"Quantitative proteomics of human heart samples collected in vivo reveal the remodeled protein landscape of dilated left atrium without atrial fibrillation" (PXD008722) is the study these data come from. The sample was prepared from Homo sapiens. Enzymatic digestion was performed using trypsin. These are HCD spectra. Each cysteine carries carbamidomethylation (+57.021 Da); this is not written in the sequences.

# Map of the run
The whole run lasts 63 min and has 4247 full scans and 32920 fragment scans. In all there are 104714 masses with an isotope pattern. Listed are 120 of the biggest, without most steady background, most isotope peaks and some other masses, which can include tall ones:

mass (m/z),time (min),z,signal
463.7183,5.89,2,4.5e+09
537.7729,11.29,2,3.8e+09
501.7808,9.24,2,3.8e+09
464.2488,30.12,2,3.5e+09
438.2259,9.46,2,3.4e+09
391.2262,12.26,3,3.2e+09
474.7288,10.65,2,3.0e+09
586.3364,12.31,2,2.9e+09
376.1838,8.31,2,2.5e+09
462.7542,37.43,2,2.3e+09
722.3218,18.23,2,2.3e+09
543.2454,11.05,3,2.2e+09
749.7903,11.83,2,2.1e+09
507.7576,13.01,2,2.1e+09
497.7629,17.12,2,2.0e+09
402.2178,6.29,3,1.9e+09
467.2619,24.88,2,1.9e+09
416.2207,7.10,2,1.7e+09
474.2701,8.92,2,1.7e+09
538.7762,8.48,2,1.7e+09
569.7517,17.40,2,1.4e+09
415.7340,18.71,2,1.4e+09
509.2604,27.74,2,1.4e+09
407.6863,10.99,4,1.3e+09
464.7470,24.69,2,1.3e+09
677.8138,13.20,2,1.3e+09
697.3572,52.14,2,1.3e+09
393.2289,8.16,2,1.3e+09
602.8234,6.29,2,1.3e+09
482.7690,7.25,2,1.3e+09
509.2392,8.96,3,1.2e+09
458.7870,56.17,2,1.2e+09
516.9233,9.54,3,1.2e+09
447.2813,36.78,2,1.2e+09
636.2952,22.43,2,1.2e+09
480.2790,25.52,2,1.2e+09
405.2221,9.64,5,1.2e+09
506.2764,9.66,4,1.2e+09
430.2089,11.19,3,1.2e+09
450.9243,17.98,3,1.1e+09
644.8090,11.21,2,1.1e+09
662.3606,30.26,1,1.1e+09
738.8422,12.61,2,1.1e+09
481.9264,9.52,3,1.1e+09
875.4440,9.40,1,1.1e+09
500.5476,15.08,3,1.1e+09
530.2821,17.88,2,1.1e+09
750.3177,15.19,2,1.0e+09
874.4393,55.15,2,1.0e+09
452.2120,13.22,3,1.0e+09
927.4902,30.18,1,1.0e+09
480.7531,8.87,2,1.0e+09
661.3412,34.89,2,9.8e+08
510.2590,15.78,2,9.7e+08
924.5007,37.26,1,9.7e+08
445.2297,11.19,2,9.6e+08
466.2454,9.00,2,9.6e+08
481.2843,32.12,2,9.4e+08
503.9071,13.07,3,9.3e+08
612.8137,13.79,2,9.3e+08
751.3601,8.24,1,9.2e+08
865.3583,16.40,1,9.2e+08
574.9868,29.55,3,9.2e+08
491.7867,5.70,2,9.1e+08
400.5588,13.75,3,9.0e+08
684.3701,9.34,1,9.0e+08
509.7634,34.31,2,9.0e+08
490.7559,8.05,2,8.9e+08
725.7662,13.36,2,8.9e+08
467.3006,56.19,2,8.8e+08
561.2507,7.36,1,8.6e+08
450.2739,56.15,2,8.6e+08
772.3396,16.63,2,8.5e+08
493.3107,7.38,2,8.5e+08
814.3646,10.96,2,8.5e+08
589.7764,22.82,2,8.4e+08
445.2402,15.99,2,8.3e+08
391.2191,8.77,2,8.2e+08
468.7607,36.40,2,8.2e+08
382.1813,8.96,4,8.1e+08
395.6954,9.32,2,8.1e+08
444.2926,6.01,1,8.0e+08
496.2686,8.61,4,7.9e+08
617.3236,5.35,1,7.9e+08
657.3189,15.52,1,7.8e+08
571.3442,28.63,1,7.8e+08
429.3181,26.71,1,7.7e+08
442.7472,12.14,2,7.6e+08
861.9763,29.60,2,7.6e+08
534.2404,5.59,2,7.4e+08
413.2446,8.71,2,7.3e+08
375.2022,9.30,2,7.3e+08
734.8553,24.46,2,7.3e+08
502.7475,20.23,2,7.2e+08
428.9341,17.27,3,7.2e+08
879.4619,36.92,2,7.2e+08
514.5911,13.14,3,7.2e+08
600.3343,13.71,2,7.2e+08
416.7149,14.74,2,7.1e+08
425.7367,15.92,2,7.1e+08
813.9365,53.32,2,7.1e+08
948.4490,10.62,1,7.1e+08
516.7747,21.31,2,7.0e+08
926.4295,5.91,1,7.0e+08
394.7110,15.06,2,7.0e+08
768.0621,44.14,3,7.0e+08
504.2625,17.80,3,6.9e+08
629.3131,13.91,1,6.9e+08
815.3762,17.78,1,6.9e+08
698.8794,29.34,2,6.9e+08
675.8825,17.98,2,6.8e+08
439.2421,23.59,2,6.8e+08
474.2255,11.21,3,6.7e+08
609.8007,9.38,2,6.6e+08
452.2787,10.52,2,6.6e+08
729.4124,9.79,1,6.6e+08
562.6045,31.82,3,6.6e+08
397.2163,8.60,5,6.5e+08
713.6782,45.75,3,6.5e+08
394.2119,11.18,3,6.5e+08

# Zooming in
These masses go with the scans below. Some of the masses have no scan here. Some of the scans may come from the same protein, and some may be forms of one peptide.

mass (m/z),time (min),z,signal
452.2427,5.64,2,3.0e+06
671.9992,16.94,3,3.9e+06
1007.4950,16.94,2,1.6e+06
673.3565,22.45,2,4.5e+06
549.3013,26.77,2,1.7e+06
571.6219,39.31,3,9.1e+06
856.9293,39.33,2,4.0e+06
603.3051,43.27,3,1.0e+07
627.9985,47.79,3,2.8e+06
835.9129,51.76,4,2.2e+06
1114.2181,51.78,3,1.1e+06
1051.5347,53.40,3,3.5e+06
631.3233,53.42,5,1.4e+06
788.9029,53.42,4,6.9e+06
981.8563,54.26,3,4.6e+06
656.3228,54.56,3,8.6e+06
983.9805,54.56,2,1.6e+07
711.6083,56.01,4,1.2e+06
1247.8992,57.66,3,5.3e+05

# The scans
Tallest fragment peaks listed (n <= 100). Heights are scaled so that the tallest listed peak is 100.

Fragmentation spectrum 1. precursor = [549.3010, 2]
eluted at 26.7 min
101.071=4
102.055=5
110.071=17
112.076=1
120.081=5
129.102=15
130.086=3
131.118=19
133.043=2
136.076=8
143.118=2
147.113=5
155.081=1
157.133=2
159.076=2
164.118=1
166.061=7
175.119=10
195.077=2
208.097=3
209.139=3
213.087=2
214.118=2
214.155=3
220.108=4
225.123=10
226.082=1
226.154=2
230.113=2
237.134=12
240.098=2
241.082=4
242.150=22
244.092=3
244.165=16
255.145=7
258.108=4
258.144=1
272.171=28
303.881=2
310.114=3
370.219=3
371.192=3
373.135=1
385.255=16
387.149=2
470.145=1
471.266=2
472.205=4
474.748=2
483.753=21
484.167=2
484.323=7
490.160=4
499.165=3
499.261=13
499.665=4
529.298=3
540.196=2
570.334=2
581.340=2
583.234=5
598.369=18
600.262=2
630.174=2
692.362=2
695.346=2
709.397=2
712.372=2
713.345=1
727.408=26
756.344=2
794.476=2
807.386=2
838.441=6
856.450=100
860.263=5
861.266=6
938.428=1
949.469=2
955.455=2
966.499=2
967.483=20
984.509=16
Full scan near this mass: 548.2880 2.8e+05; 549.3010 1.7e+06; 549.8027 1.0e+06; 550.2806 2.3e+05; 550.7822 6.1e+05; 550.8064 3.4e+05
Suggested sequence: IQEENVIPR, near certain, 99%
Ion assignments: 175.119 y1; 272.171 y2; 385.255 y3; 484.323 y4; 598.369 y5; 727.408 y6; 856.450 y7; 984.509 y8; 242.150 b2; 371.192 b3; 713.345 b6; 255.145 y2-NH3; 581.340 y5-NH3; 709.397 y6-H2O; 838.441 y7-H2O; 966.499 y8-H2O; 967.483 y8-NH3; 483.753 y8-H2O^2+; 225.123 b2-NH3; 214.155 a2; 214.118 int(NV); 226.082 int(EN-H2O); 230.113 int(QE-CO); 240.098 int(QE-H2O); 244.092 int(EN); 258.108 int(QE); 373.135 int(EEN); 387.149 int(QEE); 472.205 int(EENV); 101.071 imm Q; 102.055 imm E

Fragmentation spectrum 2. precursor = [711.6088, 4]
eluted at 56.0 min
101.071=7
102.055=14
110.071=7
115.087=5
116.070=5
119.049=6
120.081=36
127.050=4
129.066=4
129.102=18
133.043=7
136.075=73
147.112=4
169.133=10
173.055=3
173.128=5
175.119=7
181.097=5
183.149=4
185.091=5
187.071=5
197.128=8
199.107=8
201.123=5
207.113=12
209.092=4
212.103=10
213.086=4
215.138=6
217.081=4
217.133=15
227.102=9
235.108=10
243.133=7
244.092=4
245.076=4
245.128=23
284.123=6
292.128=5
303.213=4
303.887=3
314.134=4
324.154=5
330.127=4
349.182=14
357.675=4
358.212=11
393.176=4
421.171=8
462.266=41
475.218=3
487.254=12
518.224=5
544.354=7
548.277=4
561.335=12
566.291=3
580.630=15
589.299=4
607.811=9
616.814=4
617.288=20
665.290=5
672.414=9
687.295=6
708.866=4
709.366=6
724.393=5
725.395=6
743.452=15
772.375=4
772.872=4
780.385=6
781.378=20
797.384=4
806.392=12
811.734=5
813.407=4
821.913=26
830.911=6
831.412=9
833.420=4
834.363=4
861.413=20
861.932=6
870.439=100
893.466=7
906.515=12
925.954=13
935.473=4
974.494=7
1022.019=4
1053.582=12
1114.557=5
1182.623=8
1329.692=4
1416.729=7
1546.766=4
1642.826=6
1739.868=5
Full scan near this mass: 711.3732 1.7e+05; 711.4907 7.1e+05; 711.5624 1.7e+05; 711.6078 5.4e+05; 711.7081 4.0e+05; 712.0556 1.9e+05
Suggested sequence: YAGEPVPFIEPPESFEFYAQQLRK at M+1, near certain, 99%
Ion assignments: 147.112 y1; 303.213 y2; 544.354 y4; 672.414 y5; 743.452 y6; 906.515 y7; 1053.582 y8; 1182.623 y9; 1329.692 y10; 1416.729 y11; 708.866 y11^2+; 1642.826 y13; 821.913 y13^2+; 548.277 y13^3+; 1739.868 y14; 870.439 y14^2+; 580.630 y14^3+; 235.108 b2; 292.128 b3; 421.171 b4; 518.224 b5; 617.288 b6; 861.413 b8; 974.494 b9; 129.102 y1-H2O; 813.407 y13-NH3^2+; 861.932 y14-NH3^2+; 925.954 y15-H2O^2+; 207.113 a2; 393.176 a4; 589.299 a6; 833.420 a8; 129.066 int(AG); 169.133 int(PV-CO); 187.071 int(GE); 197.128 int(PV); 199.107 int(EP-CO); 209.092 int(EP-H2O); 215.138 int(IE-CO); 217.081 int(ES); 217.133 int(PF-CO); 227.102 int(EP); 243.133 int(IE); 245.128 int(PF); 284.123 int(GEP); 314.134 int(PES); 324.154 int(EPP); 358.212 int(PFI); 487.254 int(PFIE); 687.295 int(PPESFE); 101.071 imm Q; 102.055 imm E; 120.081 imm F; 136.075 imm Y; 709.366 y11^2+ iso1

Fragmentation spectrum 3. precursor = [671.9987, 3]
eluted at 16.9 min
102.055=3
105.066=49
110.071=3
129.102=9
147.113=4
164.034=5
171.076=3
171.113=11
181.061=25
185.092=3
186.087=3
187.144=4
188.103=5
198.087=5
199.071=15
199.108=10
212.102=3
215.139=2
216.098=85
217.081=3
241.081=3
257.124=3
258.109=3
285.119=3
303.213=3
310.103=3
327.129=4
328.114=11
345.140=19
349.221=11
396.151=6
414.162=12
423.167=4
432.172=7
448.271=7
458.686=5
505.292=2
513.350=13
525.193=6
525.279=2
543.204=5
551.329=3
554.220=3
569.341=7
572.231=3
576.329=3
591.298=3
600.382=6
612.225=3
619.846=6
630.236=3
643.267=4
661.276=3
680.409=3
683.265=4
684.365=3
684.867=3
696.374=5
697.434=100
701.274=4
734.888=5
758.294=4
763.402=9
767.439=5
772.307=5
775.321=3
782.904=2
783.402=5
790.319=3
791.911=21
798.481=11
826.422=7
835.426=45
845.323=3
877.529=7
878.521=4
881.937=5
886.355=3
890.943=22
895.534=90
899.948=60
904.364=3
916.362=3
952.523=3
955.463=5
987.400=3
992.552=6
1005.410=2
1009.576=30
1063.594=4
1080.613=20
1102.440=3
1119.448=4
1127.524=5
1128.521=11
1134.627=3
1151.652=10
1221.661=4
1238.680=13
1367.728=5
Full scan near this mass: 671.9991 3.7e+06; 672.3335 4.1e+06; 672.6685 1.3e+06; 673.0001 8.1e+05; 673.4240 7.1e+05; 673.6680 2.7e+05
Suggested sequence: SQESGGTESAANPTPSPIRK, near certain, 99%
Ion assignments: 147.113 y1; 303.213 y2; 513.350 y4; 600.382 y5; 697.434 y6; 349.221 y6^2+; 798.481 y7; 895.534 y8; 448.271 y8^2+; 1009.576 y9; 505.292 y9^2+; 1080.613 y10; 1151.652 y11; 576.329 y11^2+; 1238.680 y12; 619.846 y12^2+; 1367.728 y13; 684.365 y13^2+; 734.888 y14^2+; 763.402 y15^2+; 791.911 y16^2+; 835.426 y17^2+; 899.948 y18^2+; 216.098 b2; 345.140 b3; 432.172 b4; 1005.410 b11; 1119.448 b12; 129.102 y1-H2O; 680.409 y6-NH3; 877.529 y8-H2O; 992.552 y9-NH3; 1063.594 y10-NH3; 1134.627 y11-NH3; 1221.661 y12-NH3; 782.904 y16-H2O^2+; 783.402 y16-NH3^2+; 826.422 y17-H2O^2+; 890.943 y18-H2O^2+; 955.463 y19-NH3^2+; 198.087 b2-H2O; 199.071 b2-NH3; 327.129 b3-H2O; 328.114 b3-NH3; 414.162 b4-H2O; 630.236 b7-NH3; 758.294 b8-H2O; 845.323 b9-H2O; 916.362 b10-H2O; 987.400 b11-H2O; 188.103 a2; 171.113 int(PT-CO); 185.092 int(PS); 186.087 int(AN); 199.108 int(PT); 212.102 int(NP); 217.081 int(ES); 257.124 int(AAN); 258.109 int(QE); 551.329 int(PSPIR); 102.055 imm E; 684.867 y13^2+ iso1

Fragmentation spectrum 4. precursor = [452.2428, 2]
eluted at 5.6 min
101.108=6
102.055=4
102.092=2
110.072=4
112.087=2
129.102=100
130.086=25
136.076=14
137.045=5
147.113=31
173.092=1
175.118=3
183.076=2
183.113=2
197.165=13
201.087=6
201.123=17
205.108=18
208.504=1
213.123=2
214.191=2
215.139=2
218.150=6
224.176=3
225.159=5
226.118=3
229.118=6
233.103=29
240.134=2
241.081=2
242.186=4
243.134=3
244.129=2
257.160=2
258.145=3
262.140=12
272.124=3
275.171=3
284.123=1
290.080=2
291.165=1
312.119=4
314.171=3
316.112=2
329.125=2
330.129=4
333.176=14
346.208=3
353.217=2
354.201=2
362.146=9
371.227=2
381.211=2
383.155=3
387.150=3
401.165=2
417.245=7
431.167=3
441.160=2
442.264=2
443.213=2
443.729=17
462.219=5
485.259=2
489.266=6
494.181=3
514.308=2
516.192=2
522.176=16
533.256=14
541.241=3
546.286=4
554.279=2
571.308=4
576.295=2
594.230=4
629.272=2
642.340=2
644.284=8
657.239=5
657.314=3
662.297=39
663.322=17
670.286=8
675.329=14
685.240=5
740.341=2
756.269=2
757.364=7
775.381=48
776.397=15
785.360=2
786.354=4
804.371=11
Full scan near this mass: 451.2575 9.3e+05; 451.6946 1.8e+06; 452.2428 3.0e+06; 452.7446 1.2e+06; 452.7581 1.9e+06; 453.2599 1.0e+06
Suggested sequence: KLEAEADK, near certain, 99%
Ion assignments: 147.113 y1; 262.140 y2; 333.176 y3; 462.219 y4; 533.256 y5; 662.297 y6; 775.381 y7; 242.186 b2; 371.227 b3; 442.264 b4; 571.308 b5; 642.340 b6; 757.364 b7; 129.102 y1-H2O; 130.086 y1-NH3; 244.129 y2-H2O; 644.284 y6-H2O; 224.176 b2-H2O; 225.159 b2-NH3; 353.217 b3-H2O; 354.201 b3-NH3; 213.123 b4-NH3^2+; 554.279 b5-NH3; 740.341 b7-NH3; 101.108 a1; 214.191 a2; 443.729 p-NH3^2+; 272.124 int(AEA); 312.119 int(EAE-H2O); 314.171 int(LEA); 316.112 int(EAD); 330.129 int(EAE); 387.150 int(AEAD); 401.165 int(EAEA); 443.213 int(LEAE); 102.055 imm E

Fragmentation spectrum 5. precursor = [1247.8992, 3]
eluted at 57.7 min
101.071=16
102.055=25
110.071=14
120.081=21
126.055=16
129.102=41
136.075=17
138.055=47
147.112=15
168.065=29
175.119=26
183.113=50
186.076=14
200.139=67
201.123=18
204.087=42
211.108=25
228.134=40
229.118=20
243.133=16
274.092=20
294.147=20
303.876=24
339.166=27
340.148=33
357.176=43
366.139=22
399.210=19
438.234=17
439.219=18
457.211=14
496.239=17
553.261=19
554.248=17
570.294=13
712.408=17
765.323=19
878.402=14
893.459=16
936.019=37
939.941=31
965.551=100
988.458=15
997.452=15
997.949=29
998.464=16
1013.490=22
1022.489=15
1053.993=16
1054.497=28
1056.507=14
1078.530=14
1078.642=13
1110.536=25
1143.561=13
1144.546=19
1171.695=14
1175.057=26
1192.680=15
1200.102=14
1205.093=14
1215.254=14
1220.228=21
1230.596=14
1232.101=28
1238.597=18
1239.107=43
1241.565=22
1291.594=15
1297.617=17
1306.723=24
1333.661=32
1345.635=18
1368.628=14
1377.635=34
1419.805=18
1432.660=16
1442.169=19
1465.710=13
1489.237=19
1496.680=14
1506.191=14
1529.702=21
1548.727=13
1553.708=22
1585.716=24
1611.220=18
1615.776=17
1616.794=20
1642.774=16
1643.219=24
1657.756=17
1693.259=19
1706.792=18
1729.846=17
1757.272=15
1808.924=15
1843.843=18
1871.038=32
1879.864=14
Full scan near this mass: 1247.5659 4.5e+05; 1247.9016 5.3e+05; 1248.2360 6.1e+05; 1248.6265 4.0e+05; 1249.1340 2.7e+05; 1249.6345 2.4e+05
Suggested sequence: QVEVDCQQCMLEILDTAGTEQFTAMRDLYM[+15.9949]K at M+2, likely, 75%; else QVEVDCQQ[+0.9840]CMLEILDTAGTEQFTAMRDLYM[+15.9949]K at M+1, long shot, 10%; else QVEVDCQ[+0.9840]QCMLEILDTAGTEQFTAMRDLYM[+15.9949]K at M+1, long shot, 10%
The 1 Da shift has two readings: isotope or deamidation.
Ion assignments (top candidate): 147.112 y1; 294.147 y2; 457.211 y3; 570.294 y4; 1144.546 y9; 1548.727 y12; 1706.792 y14; 939.941 y16^2+; 997.452 y17^2+; 1053.993 y18^2+; 1110.536 y19^2+; 1175.057 y20^2+; 228.134 b2; 357.176 b3; 129.102 y1-H2O; 1078.530 y19-CH4SO^2+; 1368.628 y23-NH3^2+; 1432.660 y24-NH3^2+; 1496.680 y25-NH3^2+; 211.108 b2-NH3; 339.166 b3-H2O; 340.148 b3-NH3; 438.234 b4-H2O; 439.219 b4-NH3; 553.261 b5-H2O; 554.248 b5-NH3; 101.071 a1; 200.139 a2; 1241.565 p-NH3^3+; 102.055 imm E; 120.081 imm F; 136.075 imm Y; 997.949 y17^2+ iso1; 1054.497 y18^2+ iso1

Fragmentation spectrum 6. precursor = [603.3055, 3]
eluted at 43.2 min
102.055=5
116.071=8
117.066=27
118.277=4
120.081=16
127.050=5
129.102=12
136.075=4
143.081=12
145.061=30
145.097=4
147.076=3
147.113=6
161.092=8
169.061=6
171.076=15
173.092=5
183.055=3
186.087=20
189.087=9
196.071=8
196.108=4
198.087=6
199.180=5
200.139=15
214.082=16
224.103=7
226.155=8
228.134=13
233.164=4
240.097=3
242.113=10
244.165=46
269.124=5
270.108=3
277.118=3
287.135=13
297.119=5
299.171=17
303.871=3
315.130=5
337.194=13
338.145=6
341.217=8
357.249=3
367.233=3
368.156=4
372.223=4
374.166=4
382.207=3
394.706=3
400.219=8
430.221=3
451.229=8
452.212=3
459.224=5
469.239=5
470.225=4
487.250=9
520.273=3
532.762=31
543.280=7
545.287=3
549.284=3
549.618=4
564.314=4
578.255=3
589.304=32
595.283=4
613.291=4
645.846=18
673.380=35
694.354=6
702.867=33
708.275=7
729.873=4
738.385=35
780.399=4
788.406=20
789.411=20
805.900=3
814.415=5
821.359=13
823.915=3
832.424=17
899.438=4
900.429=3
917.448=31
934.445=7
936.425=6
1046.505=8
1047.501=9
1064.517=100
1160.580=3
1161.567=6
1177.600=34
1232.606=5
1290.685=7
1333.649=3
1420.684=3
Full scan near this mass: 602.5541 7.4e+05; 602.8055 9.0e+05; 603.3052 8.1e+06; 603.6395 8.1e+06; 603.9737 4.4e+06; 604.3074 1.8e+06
Suggested sequence: GSSTANLIFEDCRIPK, near certain, 99%
Ion assignments: 147.113 y1; 244.165 y2; 357.249 y3; 673.380 y5; 337.194 y5^2+; 788.406 y6; 394.706 y6^2+; 917.448 y7; 459.224 y7^2+; 1064.517 y8; 532.762 y8^2+; 1177.600 y9; 589.304 y9^2+; 1290.685 y10; 645.846 y10^2+; 702.867 y11^2+; 738.385 y12^2+; 832.424 y14^2+; 145.061 b2; 129.102 y1-H2O; 226.155 y2-H2O; 899.438 y7-H2O; 900.429 y7-NH3; 1046.505 y8-H2O; 1160.580 y9-NH3; 694.354 y11-NH3^2+; 729.873 y12-NH3^2+; 780.399 y13-NH3^2+; 823.915 y14-NH3^2+; 127.050 b2-H2O; 214.082 b3-H2O; 315.130 b4-H2O; 613.291 b7-H2O; 117.066 a2; 145.097 int(TA-CO); 161.092 int(ST-CO); 171.076 int(ST-H2O); 173.092 int(TA); 186.087 int(AN); 189.087 int(ST); 200.139 int(NL-CO); 228.134 int(NL); 269.124 int(TAN-H2O); 277.118 int(FE); 287.135 int(TAN); 299.171 int(ANL); 341.217 int(NLI); 374.166 int(STAN); 400.219 int(TANL); 430.221 int(CRI); 102.055 imm E; 120.081 imm F; 1047.501 y8-H2O iso1

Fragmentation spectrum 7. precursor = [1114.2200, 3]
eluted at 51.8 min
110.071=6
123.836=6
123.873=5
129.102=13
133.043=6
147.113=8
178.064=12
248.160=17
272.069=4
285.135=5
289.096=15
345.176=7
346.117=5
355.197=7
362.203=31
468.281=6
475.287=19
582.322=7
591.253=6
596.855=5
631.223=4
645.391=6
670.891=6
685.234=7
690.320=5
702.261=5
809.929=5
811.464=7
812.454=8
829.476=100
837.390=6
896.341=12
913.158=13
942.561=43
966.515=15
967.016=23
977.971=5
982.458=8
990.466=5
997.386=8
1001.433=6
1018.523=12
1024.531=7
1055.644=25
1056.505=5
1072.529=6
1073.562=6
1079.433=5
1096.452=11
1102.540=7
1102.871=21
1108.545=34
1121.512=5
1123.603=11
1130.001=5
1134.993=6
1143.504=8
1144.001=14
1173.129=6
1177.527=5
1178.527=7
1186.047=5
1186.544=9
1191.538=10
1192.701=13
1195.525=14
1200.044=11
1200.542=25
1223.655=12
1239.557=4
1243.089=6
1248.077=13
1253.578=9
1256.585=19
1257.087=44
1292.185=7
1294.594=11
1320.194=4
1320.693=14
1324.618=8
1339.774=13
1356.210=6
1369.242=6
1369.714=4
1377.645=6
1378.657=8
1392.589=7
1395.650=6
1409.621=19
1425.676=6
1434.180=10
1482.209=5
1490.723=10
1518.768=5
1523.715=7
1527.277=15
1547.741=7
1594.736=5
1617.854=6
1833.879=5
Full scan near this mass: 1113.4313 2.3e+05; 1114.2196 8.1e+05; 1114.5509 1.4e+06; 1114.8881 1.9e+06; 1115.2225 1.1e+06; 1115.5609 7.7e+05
Suggested sequence: CQGGNNAGHTVVVDGKEYDFHLLPSGIINTK, near certain, 99%
Ion assignments: 147.113 y1; 248.160 y2; 362.203 y3; 475.287 y4; 645.391 y6; 829.476 y8; 942.561 y9; 1055.644 y10; 1192.701 y11; 596.855 y11^2+; 1339.774 y12; 1617.854 y14; 966.515 y17^2+; 1073.562 y19^2+; 1320.194 y24^2+; 289.096 b2; 346.117 b3; 631.223 b6; 702.261 b7; 896.341 b9; 997.386 b10; 1096.452 b11; 1195.525 b12; 1294.594 b13; 1409.621 b14; 1594.736 b16; 1001.433 b19^2+; 1143.504 b21^2+; 1200.044 b22^2+; 1256.585 b23^2+; 129.102 y1-H2O; 345.176 y3-NH3; 811.464 y8-H2O; 812.454 y8-NH3; 272.069 b2-NH3; 685.234 b7-NH3; 1079.433 b11-NH3; 1392.589 b14-NH3; 1134.993 b21-NH3^2+; 1191.538 b22-NH3^2+; 1248.077 b23-NH3^2+; 133.043 a1; 1108.545 p-NH3^3+; 285.135 int(FH); 355.197 int(LPSG); 468.281 int(PSGII); 582.322 int(PSGIIN); 110.071 imm H; 967.016 y17^2+ iso1; 1144.001 b21^2+ iso1; 1200.542 b22^2+ iso1; 1257.087 b23^2+ iso1

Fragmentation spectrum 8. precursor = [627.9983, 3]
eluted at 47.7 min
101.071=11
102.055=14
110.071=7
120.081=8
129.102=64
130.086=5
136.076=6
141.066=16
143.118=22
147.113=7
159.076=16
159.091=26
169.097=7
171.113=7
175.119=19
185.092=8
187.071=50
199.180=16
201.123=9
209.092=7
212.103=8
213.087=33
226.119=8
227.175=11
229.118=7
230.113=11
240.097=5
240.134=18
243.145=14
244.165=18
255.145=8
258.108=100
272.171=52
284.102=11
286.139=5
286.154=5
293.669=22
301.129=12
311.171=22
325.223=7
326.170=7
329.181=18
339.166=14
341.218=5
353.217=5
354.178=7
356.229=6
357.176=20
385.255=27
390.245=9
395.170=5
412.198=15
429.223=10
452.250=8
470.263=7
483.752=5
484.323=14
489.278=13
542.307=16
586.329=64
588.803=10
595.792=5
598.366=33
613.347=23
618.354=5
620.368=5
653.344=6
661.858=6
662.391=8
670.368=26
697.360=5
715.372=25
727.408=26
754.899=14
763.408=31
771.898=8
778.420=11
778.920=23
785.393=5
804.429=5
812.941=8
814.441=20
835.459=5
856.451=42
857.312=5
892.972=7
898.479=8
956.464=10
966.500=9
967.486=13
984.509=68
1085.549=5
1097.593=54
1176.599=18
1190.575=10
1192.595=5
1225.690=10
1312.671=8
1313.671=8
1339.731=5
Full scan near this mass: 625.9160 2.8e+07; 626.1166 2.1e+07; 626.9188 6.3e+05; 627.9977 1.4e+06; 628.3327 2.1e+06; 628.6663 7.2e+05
Against scan 1, this peptide measures about 784.39 Da heavier. Shared peaks include that scan's y1, y2, y3, y4, y5, y6, y7 and y8.
Suggested sequence: ADAVWNKIQEENVIPR, near certain, 99%
Ion assignments: 175.119 y1; 272.171 y2; 385.255 y3; 484.323 y4; 598.366 y5; 727.408 y6; 856.451 y7; 984.509 y8; 1097.593 y9; 1225.690 y10; 613.347 y10^2+; 1339.731 y11; 670.368 y11^2+; 763.408 y12^2+; 812.941 y13^2+; 187.071 b2; 258.108 b3; 357.176 b4; 785.393 b7; 898.479 b8; 255.145 y2-NH3; 966.500 y8-H2O; 967.486 y8-NH3; 483.752 y8-H2O^2+; 661.858 y11-NH3^2+; 754.899 y12-NH3^2+; 804.429 y13-NH3^2+; 240.097 b3-H2O; 339.166 b4-H2O; 159.076 a2; 230.113 a3; 329.181 a4; 143.118 int(AV-CO); 171.113 int(AV); 243.145 int(NK); 286.139 int(DAV); 286.154 int(VW); 301.129 int(WN); 356.229 int(NKI); 429.223 int(WNK); 542.307 int(WNKI); 101.071 imm Q; 102.055 imm E; 159.091 imm W

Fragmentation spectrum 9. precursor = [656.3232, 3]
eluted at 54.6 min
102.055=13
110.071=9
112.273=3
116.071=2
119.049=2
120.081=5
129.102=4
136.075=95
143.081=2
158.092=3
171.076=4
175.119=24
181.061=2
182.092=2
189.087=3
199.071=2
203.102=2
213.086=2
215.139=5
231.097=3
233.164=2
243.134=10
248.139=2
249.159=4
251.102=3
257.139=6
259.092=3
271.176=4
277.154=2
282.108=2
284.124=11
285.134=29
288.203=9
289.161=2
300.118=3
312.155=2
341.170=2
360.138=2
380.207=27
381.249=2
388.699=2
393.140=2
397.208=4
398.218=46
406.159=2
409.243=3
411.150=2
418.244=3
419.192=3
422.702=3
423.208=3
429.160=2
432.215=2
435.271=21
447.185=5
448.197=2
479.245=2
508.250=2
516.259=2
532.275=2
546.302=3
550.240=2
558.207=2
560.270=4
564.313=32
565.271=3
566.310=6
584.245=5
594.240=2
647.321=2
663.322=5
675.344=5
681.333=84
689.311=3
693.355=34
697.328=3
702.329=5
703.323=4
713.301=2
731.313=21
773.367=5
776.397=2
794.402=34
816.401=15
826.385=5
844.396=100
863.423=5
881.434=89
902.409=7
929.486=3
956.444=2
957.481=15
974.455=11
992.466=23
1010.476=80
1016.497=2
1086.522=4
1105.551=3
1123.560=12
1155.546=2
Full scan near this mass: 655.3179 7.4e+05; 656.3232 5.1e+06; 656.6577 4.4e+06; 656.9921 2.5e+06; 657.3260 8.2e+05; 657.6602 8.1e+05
Suggested sequence: HFIPADYLESTEEFIR, near certain, 99%
Ion assignments: 175.119 y1; 288.203 y2; 435.271 y3; 564.313 y4; 693.355 y5; 794.402 y6; 881.434 y7; 1010.476 y8; 1123.560 y9; 285.134 b2; 398.218 b3; 248.139 b4^2+; 566.310 b5; 681.333 b6; 341.170 b6^2+; 844.396 b7; 422.702 b7^2+; 957.481 b8; 479.245 b8^2+; 1086.522 b9; 702.329 b12^2+; 158.092 y1-NH3; 271.176 y2-NH3; 418.244 y3-NH3; 546.302 y4-H2O; 675.344 y5-H2O; 776.397 y6-H2O; 388.699 y6-H2O^2+; 863.423 y7-H2O; 432.215 y7-H2O^2+; 992.466 y8-H2O; 1105.551 y9-H2O; 380.207 b3-H2O; 663.322 b6-H2O; 826.385 b7-H2O; 1155.546 b10-H2O; 257.139 a2; 816.401 a7; 929.486 a8; 171.076 int(ST-H2O); 189.087 int(ST); 203.102 int(TE-CO); 213.086 int(TE-H2O); 215.139 int(LE-CO); 231.097 int(TE); 243.134 int(LE); 249.159 int(YL-CO); 259.092 int(EE); 277.154 int(YL); 284.124 int(PAD); 360.138 int(TEE); 397.208 int(IPAD); 406.159 int(EEF); 447.185 int(PADY); 560.270 int(PADYL); 689.311 int(PADYLE); 102.055 imm E; 110.071 imm H; 120.081 imm F; 136.075 imm Y; 423.208 b7^2+ iso1

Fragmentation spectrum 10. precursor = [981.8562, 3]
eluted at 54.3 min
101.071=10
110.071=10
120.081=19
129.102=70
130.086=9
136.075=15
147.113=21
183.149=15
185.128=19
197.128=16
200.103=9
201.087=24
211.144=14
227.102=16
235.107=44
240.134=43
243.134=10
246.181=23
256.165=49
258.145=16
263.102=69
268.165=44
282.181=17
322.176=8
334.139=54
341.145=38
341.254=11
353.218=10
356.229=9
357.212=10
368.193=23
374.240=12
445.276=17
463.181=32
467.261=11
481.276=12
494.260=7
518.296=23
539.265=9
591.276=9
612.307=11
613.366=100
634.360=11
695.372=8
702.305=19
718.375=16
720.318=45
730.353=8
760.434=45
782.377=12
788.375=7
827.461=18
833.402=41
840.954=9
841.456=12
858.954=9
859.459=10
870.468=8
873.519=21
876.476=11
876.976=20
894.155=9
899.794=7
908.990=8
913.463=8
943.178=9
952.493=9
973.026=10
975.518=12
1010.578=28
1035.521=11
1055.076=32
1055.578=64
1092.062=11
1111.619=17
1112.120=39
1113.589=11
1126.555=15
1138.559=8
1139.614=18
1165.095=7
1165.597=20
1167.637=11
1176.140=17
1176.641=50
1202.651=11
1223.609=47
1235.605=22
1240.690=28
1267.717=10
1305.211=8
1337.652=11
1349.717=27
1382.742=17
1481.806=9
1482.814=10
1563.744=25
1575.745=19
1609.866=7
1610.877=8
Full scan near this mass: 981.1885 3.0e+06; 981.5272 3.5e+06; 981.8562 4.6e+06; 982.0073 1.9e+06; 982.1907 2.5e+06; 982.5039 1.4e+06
Suggested sequence: DFAEKELFPIAAQVDKEHLFPAAQVK at M+2, near certain, 99%
Ion assignments: 147.113 y1; 246.181 y2; 374.240 y3; 445.276 y4; 613.366 y6; 760.434 y7; 873.519 y8; 1010.578 y9; 1139.614 y10; 1267.717 y11; 634.360 y11^2+; 1382.742 y12; 1481.806 y13; 1609.866 y14; 840.954 y15^2+; 876.476 y16^2+; 1055.076 y19^2+; 1111.619 y20^2+; 1176.140 y21^2+; 263.102 b2; 334.139 b3; 463.181 b4; 591.276 b5; 720.318 b6; 833.402 b7; 539.265 b9^2+; 1165.095 b20^2+; 129.102 y1-H2O; 130.086 y1-NH3; 356.229 y3-H2O; 357.212 y3-NH3; 973.026 y18-NH3^2+; 1167.637 y21-NH3^2+; 702.305 b6-H2O; 235.107 a2; 975.518 p-NH3^3+; 183.149 int(PI-CO); 185.128 int(IA); 200.103 int(AQ); 201.087 int(AE); 211.144 int(PI); 240.134 int(PAA); 243.134 int(EL); 256.165 int(IAA); 258.145 int(EK); 282.181 int(PIA); 353.218 int(PIAA); 368.193 int(PAAQ); 467.261 int(PAAQV); 481.276 int(PIAAQ); 518.296 int(KELF); 101.071 imm Q; 110.071 imm H; 120.081 imm F; 841.456 y15^2+ iso1; 876.976 y16^2+ iso1; 1055.578 y19^2+ iso1; 1112.120 y20^2+ iso1; 1165.597 b20^2+ iso1; 1176.641 y21^2+ iso1; 1482.814 y13 iso1; 1610.877 y14 iso1

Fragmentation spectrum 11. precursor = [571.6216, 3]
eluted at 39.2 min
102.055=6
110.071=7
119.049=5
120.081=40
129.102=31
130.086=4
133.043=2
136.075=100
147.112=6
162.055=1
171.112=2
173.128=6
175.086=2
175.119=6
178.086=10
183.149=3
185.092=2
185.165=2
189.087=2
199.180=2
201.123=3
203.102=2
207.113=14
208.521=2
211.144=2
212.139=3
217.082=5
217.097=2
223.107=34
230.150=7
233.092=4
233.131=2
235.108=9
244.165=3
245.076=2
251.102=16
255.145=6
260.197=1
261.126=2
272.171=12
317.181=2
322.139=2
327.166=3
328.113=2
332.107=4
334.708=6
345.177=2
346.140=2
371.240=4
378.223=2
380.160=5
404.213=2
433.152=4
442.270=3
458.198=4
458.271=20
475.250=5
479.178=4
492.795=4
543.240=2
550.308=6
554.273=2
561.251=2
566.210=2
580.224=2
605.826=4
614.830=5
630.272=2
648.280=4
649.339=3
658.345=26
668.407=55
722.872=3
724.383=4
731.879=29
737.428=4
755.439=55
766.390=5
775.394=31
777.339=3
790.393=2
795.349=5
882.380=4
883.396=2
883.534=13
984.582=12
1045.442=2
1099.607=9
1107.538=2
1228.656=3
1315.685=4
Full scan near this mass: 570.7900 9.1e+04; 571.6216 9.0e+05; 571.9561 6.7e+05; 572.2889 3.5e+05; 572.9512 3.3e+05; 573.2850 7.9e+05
Suggested sequence: YSFSEDTKSPLSVPR, near certain, 99%
Ion assignments: 175.119 y1; 272.171 y2; 371.240 y3; 458.271 y4; 668.407 y6; 334.708 y6^2+; 755.439 y7; 378.223 y7^2+; 883.534 y8; 442.270 y8^2+; 984.582 y9; 492.795 y9^2+; 1099.607 y10; 550.308 y10^2+; 1228.656 y11; 614.830 y11^2+; 1315.685 y12; 658.345 y12^2+; 731.879 y13^2+; 775.394 y14^2+; 251.102 b2; 1045.442 b9; 255.145 y2-NH3; 737.428 y7-H2O; 605.826 y11-H2O^2+; 649.339 y12-H2O^2+; 722.872 y13-H2O^2+; 766.390 y14-H2O^2+; 233.092 b2-H2O; 380.160 b3-H2O; 223.107 a2; 173.128 int(LS-CO); 183.149 int(PL-CO); 185.092 int(SP); 189.087 int(SE-CO); 201.123 int(LS); 207.113 int(SF-CO); 211.144 int(PL); 212.139 int(TK-H2O); 217.082 int(SE); 217.097 int(SF-H2O); 230.150 int(TK); 235.108 int(SF); 245.076 int(ED); 317.181 int(TKS); 322.139 int(SFS); 327.166 int(DTK-H2O); 332.107 int(SED); 345.177 int(DTK); 433.152 int(SEDT); 479.178 int(FSED); 102.055 imm E; 120.081 imm F; 136.075 imm Y

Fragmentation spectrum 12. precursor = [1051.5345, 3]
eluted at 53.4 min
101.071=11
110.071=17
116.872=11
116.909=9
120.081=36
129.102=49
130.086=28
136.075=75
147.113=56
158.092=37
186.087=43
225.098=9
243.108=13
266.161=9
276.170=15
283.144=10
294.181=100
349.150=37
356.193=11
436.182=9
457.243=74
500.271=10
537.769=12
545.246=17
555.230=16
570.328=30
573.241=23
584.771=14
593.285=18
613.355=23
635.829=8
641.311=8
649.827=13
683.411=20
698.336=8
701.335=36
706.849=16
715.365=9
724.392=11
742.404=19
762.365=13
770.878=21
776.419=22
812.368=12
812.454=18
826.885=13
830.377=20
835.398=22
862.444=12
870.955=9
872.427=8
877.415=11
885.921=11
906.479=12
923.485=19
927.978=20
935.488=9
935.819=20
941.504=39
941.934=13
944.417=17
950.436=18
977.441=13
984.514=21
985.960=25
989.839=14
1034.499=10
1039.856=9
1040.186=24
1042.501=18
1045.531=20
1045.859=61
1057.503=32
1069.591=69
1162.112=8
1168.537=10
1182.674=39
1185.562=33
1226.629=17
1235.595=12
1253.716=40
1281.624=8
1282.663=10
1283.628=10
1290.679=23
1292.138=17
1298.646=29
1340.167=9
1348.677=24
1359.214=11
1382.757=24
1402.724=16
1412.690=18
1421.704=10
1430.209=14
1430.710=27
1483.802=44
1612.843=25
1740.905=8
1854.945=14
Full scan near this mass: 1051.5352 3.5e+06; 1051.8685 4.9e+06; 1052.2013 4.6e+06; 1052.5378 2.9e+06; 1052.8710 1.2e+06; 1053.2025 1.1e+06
Suggested sequence: NAYSHKENLQLNQETEAIKEELLYFK, near certain, 99%
Ion assignments: 147.113 y1; 294.181 y2; 457.243 y3; 570.328 y4; 683.411 y5; 812.454 y6; 941.504 y7; 1069.591 y8; 1182.674 y9; 1253.716 y10; 1382.757 y11; 1483.802 y12; 742.404 y12^2+; 1612.843 y13; 1740.905 y14; 870.955 y14^2+; 1854.945 y15; 927.978 y15^2+; 984.514 y16^2+; 1162.112 y19^2+; 1226.629 y20^2+; 1290.679 y21^2+; 1359.214 y22^2+; 1402.724 y23^2+; 935.488 y23^3+; 989.839 y24^3+; 186.087 b2; 349.150 b3; 436.182 b4; 573.241 b5; 701.335 b6; 830.377 b7; 944.417 b8; 1057.503 b9; 1185.562 b10; 593.285 b10^2+; 1298.646 b11; 649.827 b11^2+; 1412.690 b12; 706.849 b12^2+; 770.878 b13^2+; 835.398 b14^2+; 885.921 b15^2+; 950.436 b16^2+; 985.960 b17^2+; 1042.501 b18^2+; 1235.595 b21^2+; 1292.138 b22^2+; 1348.677 b23^2+; 1430.209 b24^2+; 129.102 y1-H2O; 130.086 y1-NH3; 276.170 y2-H2O; 923.485 y7-H2O; 862.444 y14-NH3^2+; 555.230 b5-H2O; 812.368 b7-H2O; 1168.537 b10-NH3; 584.771 b10-NH3^2+; 1281.624 b11-NH3; 641.311 b11-NH3^2+; 698.336 b12-NH3^2+; 762.365 b13-NH3^2+; 826.885 b14-NH3^2+; 877.415 b15-NH3^2+; 941.934 b16-NH3^2+; 977.441 b17-NH3^2+; 1283.628 b22-NH3^2+; 1340.167 b23-NH3^2+; 1421.704 b24-NH3^2+; 158.092 a2; 545.246 a5; 1045.531 p-H2O^3+; 1045.859 p-NH3^3+; 225.098 int(SH); 243.108 int(NQ); 266.161 int(HK); 356.193 int(NLQ); 500.271 int(IKEE); 101.071 imm Q; 110.071 imm H; 120.081 imm F; 136.075 imm Y; 935.819 y23^3+ iso1; 1430.710 b24^2+ iso1

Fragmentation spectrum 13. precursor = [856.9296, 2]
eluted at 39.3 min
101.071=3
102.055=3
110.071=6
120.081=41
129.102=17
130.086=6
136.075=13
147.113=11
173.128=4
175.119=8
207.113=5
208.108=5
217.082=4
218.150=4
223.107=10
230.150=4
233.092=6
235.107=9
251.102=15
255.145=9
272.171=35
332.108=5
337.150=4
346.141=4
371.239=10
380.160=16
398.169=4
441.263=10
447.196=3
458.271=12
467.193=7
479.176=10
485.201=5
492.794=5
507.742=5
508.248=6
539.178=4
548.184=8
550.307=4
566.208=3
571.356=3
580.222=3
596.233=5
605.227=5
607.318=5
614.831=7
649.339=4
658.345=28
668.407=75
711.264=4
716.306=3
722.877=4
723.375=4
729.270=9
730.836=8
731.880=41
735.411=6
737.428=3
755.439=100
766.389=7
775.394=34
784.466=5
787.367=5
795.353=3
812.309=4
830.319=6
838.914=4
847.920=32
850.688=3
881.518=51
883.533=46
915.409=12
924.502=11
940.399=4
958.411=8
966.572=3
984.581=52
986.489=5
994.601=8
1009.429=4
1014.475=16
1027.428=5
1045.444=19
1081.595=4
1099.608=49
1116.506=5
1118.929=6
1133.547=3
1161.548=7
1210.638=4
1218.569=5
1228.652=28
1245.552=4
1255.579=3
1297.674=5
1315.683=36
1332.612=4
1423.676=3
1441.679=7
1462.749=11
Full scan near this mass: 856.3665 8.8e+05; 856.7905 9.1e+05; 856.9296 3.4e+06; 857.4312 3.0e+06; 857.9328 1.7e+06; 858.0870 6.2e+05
Same neutral mass as scan 11, in a different charge state and at about the same time. Shared peaks include scan 11's y10, y10^2+, y11, y11^2+, y12, y12^2+, y13^2+ and y14^2+.
Suggested sequence: YSFSEDTKSPLSVPR, near certain, 99%
Ion assignments: 175.119 y1; 272.171 y2; 371.239 y3; 458.271 y4; 571.356 y5; 668.407 y6; 755.439 y7; 883.533 y8; 984.581 y9; 492.794 y9^2+; 1099.608 y10; 550.307 y10^2+; 1228.652 y11; 614.831 y11^2+; 1315.683 y12; 658.345 y12^2+; 1462.749 y13; 731.880 y13^2+; 775.394 y14^2+; 251.102 b2; 398.169 b3; 485.201 b4; 729.270 b6; 830.319 b7; 958.411 b8; 1045.444 b9; 1255.579 b11; 1441.679 b13; 255.145 y2-NH3; 737.428 y7-H2O; 966.572 y9-H2O; 1081.595 y10-H2O; 1210.638 y11-H2O; 1297.674 y12-H2O; 649.339 y12-H2O^2+; 722.877 y13-H2O^2+; 766.389 y14-H2O^2+; 233.092 b2-H2O; 380.160 b3-H2O; 467.193 b4-H2O; 596.233 b5-H2O; 711.264 b6-H2O; 812.309 b7-H2O; 940.399 b8-H2O; 1027.428 b9-H2O; 1423.676 b13-H2O; 223.107 a2; 847.920 p-H2O^2+; 207.113 int(SF-CO); 217.082 int(SE); 230.150 int(TK); 235.107 int(SF); 332.108 int(SED); 479.176 int(FSED); 102.055 imm E; 120.081 imm F; 136.075 imm Y; 723.375 y13-H2O^2+ iso1
Likely co-fragmented peptide: RAACQEAQVFGNQLIPPNAQVKK (3+, m/z 856.45): 147.113 y1; 784.466 y7; 881.518 y8; 915.409 b8; 994.601 y9; 1014.475 b9; 1161.548 b10; 1218.569 b11; 1332.612 b12

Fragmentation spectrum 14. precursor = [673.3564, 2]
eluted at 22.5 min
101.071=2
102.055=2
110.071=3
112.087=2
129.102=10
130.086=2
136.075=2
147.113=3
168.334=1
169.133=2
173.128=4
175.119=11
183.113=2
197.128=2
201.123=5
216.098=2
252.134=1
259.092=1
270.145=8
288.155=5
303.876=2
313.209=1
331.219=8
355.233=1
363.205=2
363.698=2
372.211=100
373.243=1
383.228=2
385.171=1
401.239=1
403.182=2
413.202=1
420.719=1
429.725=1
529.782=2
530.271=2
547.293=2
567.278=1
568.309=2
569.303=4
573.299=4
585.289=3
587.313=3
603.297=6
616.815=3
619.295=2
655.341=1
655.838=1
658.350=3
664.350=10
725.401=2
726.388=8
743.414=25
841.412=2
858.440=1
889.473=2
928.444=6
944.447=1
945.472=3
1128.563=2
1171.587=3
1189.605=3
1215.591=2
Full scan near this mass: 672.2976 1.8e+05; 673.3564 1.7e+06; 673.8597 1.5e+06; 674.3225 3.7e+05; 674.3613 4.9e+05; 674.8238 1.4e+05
Suggested sequence: LSSLSDPVSERR, near certain, 99%
Ion assignments: 175.119 y1; 331.219 y2; 547.293 y4; 743.414 y6; 372.211 y6^2+; 858.440 y7; 429.725 y7^2+; 945.472 y8; 529.782 y9^2+; 573.299 y10^2+; 616.815 y11^2+; 201.123 b2; 288.155 b3; 401.239 b4; 603.297 b6; 1171.587 b11; 313.209 y2-H2O; 530.271 y4-NH3; 725.401 y6-H2O; 726.388 y6-NH3; 363.205 y6-H2O^2+; 363.698 y6-NH3^2+; 841.412 y7-NH3; 420.719 y7-H2O^2+; 928.444 y8-NH3; 1128.563 y10-NH3; 1215.591 y11-NH3; 183.113 b2-H2O; 270.145 b3-H2O; 383.228 b4-H2O; 585.289 b6-H2O; 173.128 a2; 373.243 a4; 664.350 p-H2O^2+; 169.133 int(PV-CO); 197.128 int(PV); 403.182 int(SLSD); 413.202 int(LSDP); 569.303 int(PVSER); 102.055 imm E; 112.087 imm R-NH3

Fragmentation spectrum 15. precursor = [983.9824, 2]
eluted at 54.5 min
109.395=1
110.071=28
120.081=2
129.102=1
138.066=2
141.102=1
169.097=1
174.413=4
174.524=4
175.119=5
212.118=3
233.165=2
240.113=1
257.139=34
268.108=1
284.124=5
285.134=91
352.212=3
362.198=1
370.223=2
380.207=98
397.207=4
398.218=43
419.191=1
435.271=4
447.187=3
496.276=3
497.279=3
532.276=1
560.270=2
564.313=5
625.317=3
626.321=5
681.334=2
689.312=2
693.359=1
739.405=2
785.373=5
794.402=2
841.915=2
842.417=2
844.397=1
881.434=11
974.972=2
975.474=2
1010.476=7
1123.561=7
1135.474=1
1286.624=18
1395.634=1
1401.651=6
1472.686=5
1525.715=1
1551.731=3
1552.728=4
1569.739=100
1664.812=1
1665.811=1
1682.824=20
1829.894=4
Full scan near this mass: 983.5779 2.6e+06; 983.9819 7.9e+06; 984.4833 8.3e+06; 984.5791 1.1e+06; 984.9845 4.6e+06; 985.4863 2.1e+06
The same neutral mass as scan 9, in a different charge state and at about the same time. Recurring here: scan 9's y1, y3, y4, y5, y6, y7, y8 and y9.
Suggested sequence: HFIPADYLESTEEFIR, near certain, 99%
Ion assignments: 175.119 y1; 435.271 y3; 564.313 y4; 693.359 y5; 794.402 y6; 881.434 y7; 1010.476 y8; 1123.561 y9; 1286.624 y10; 1401.651 y11; 1472.686 y12; 1569.739 y13; 785.373 y13^2+; 1682.824 y14; 841.915 y14^2+; 1829.894 y15; 285.134 b2; 398.218 b3; 681.334 b6; 844.397 b7; 1551.731 y13-H2O; 1664.812 y14-H2O; 1665.811 y14-NH3; 380.207 b3-H2O; 257.139 a2; 370.223 a3; 974.972 p-H2O^2+; 975.474 p-NH3^2+; 141.102 int(PA-CO); 169.097 int(PA); 284.124 int(PAD); 397.207 int(IPAD); 447.187 int(PADY); 560.270 int(PADYL); 689.312 int(PADYLE); 110.071 imm H; 120.081 imm F; 842.417 y14^2+ iso1; 1552.728 y13-H2O iso1

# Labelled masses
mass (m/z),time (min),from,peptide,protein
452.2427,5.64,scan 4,KLEAEADK,OMA1
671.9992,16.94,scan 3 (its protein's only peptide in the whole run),SQESGGTESAANPTPSPIRK,GPRIN3 (rests on one peptide)
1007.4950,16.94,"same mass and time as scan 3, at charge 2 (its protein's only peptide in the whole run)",SQESGGTESAANPTPSPIRK,GPRIN3 (rests on one peptide)
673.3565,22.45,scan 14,LSSLSDPVSERR,SORBS1
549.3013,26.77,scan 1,IQEENVIPR,LRPPRC
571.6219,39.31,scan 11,YSFSEDTKSPLSVPR,SORBS1
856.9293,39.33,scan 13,YSFSEDTKSPLSVPR,SORBS1
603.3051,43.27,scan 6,GSSTANLIFEDCRIPK,ACADS
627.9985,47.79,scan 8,ADAVWNKIQEENVIPR,LRPPRC
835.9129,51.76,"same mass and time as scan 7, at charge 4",CQGGNNAGHTVVVDGKEYDFHLLPSGIINTK,ADSS1
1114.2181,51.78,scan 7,CQGGNNAGHTVVVDGKEYDFHLLPSGIINTK,ADSS1
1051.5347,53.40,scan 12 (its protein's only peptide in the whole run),NAYSHKENLQLNQETEAIKEELLYFK,PTER (rests on one peptide)
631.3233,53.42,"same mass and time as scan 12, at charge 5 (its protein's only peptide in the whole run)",NAYSHKENLQLNQETEAIKEELLYFK,PTER (rests on one peptide)
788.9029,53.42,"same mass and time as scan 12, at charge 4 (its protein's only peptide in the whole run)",NAYSHKENLQLNQETEAIKEELLYFK,PTER (rests on one peptide)
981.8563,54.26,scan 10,DFAEKELFPIAAQVDKEHLFPAAQVK at M+2,ACADS
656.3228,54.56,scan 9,HFIPADYLESTEEFIR,SORBS1
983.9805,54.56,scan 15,HFIPADYLESTEEFIR,SORBS1
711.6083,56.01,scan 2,YAGEPVPFIEPPESFEFYAQQLRK at M+1,LRPPRC
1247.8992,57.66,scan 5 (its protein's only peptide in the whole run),QVEVDCQQCMLEILDTAGTEQFTAMRDLYM[+15.9949]K at M+2 (uncertain),RAP1A (rests on one peptide)

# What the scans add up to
- Scans 1, 2 and 8: 3 peptides of Leucine-rich PPR motif-containing protein, mitochondrial (LRPPRC, P42704). These scans cover residues 974-989 and 1365-1388 of its 1394 residues.
- Scans 6 and 10: 2 peptides of Short-chain specific acyl-CoA dehydrogenase, mitochondrial (ACADS, P16219). These scans cover residues 47-72 and 235-250 of its 412 residues.
- Scans 9, 11, 13, 14 and 15: 3 peptides of Sorbin and SH3 domain-containing protein 1 (SORBS1, Q9BX66). These scans cover residues 324-335, 464-478 and 716-731 of its 1292 residues.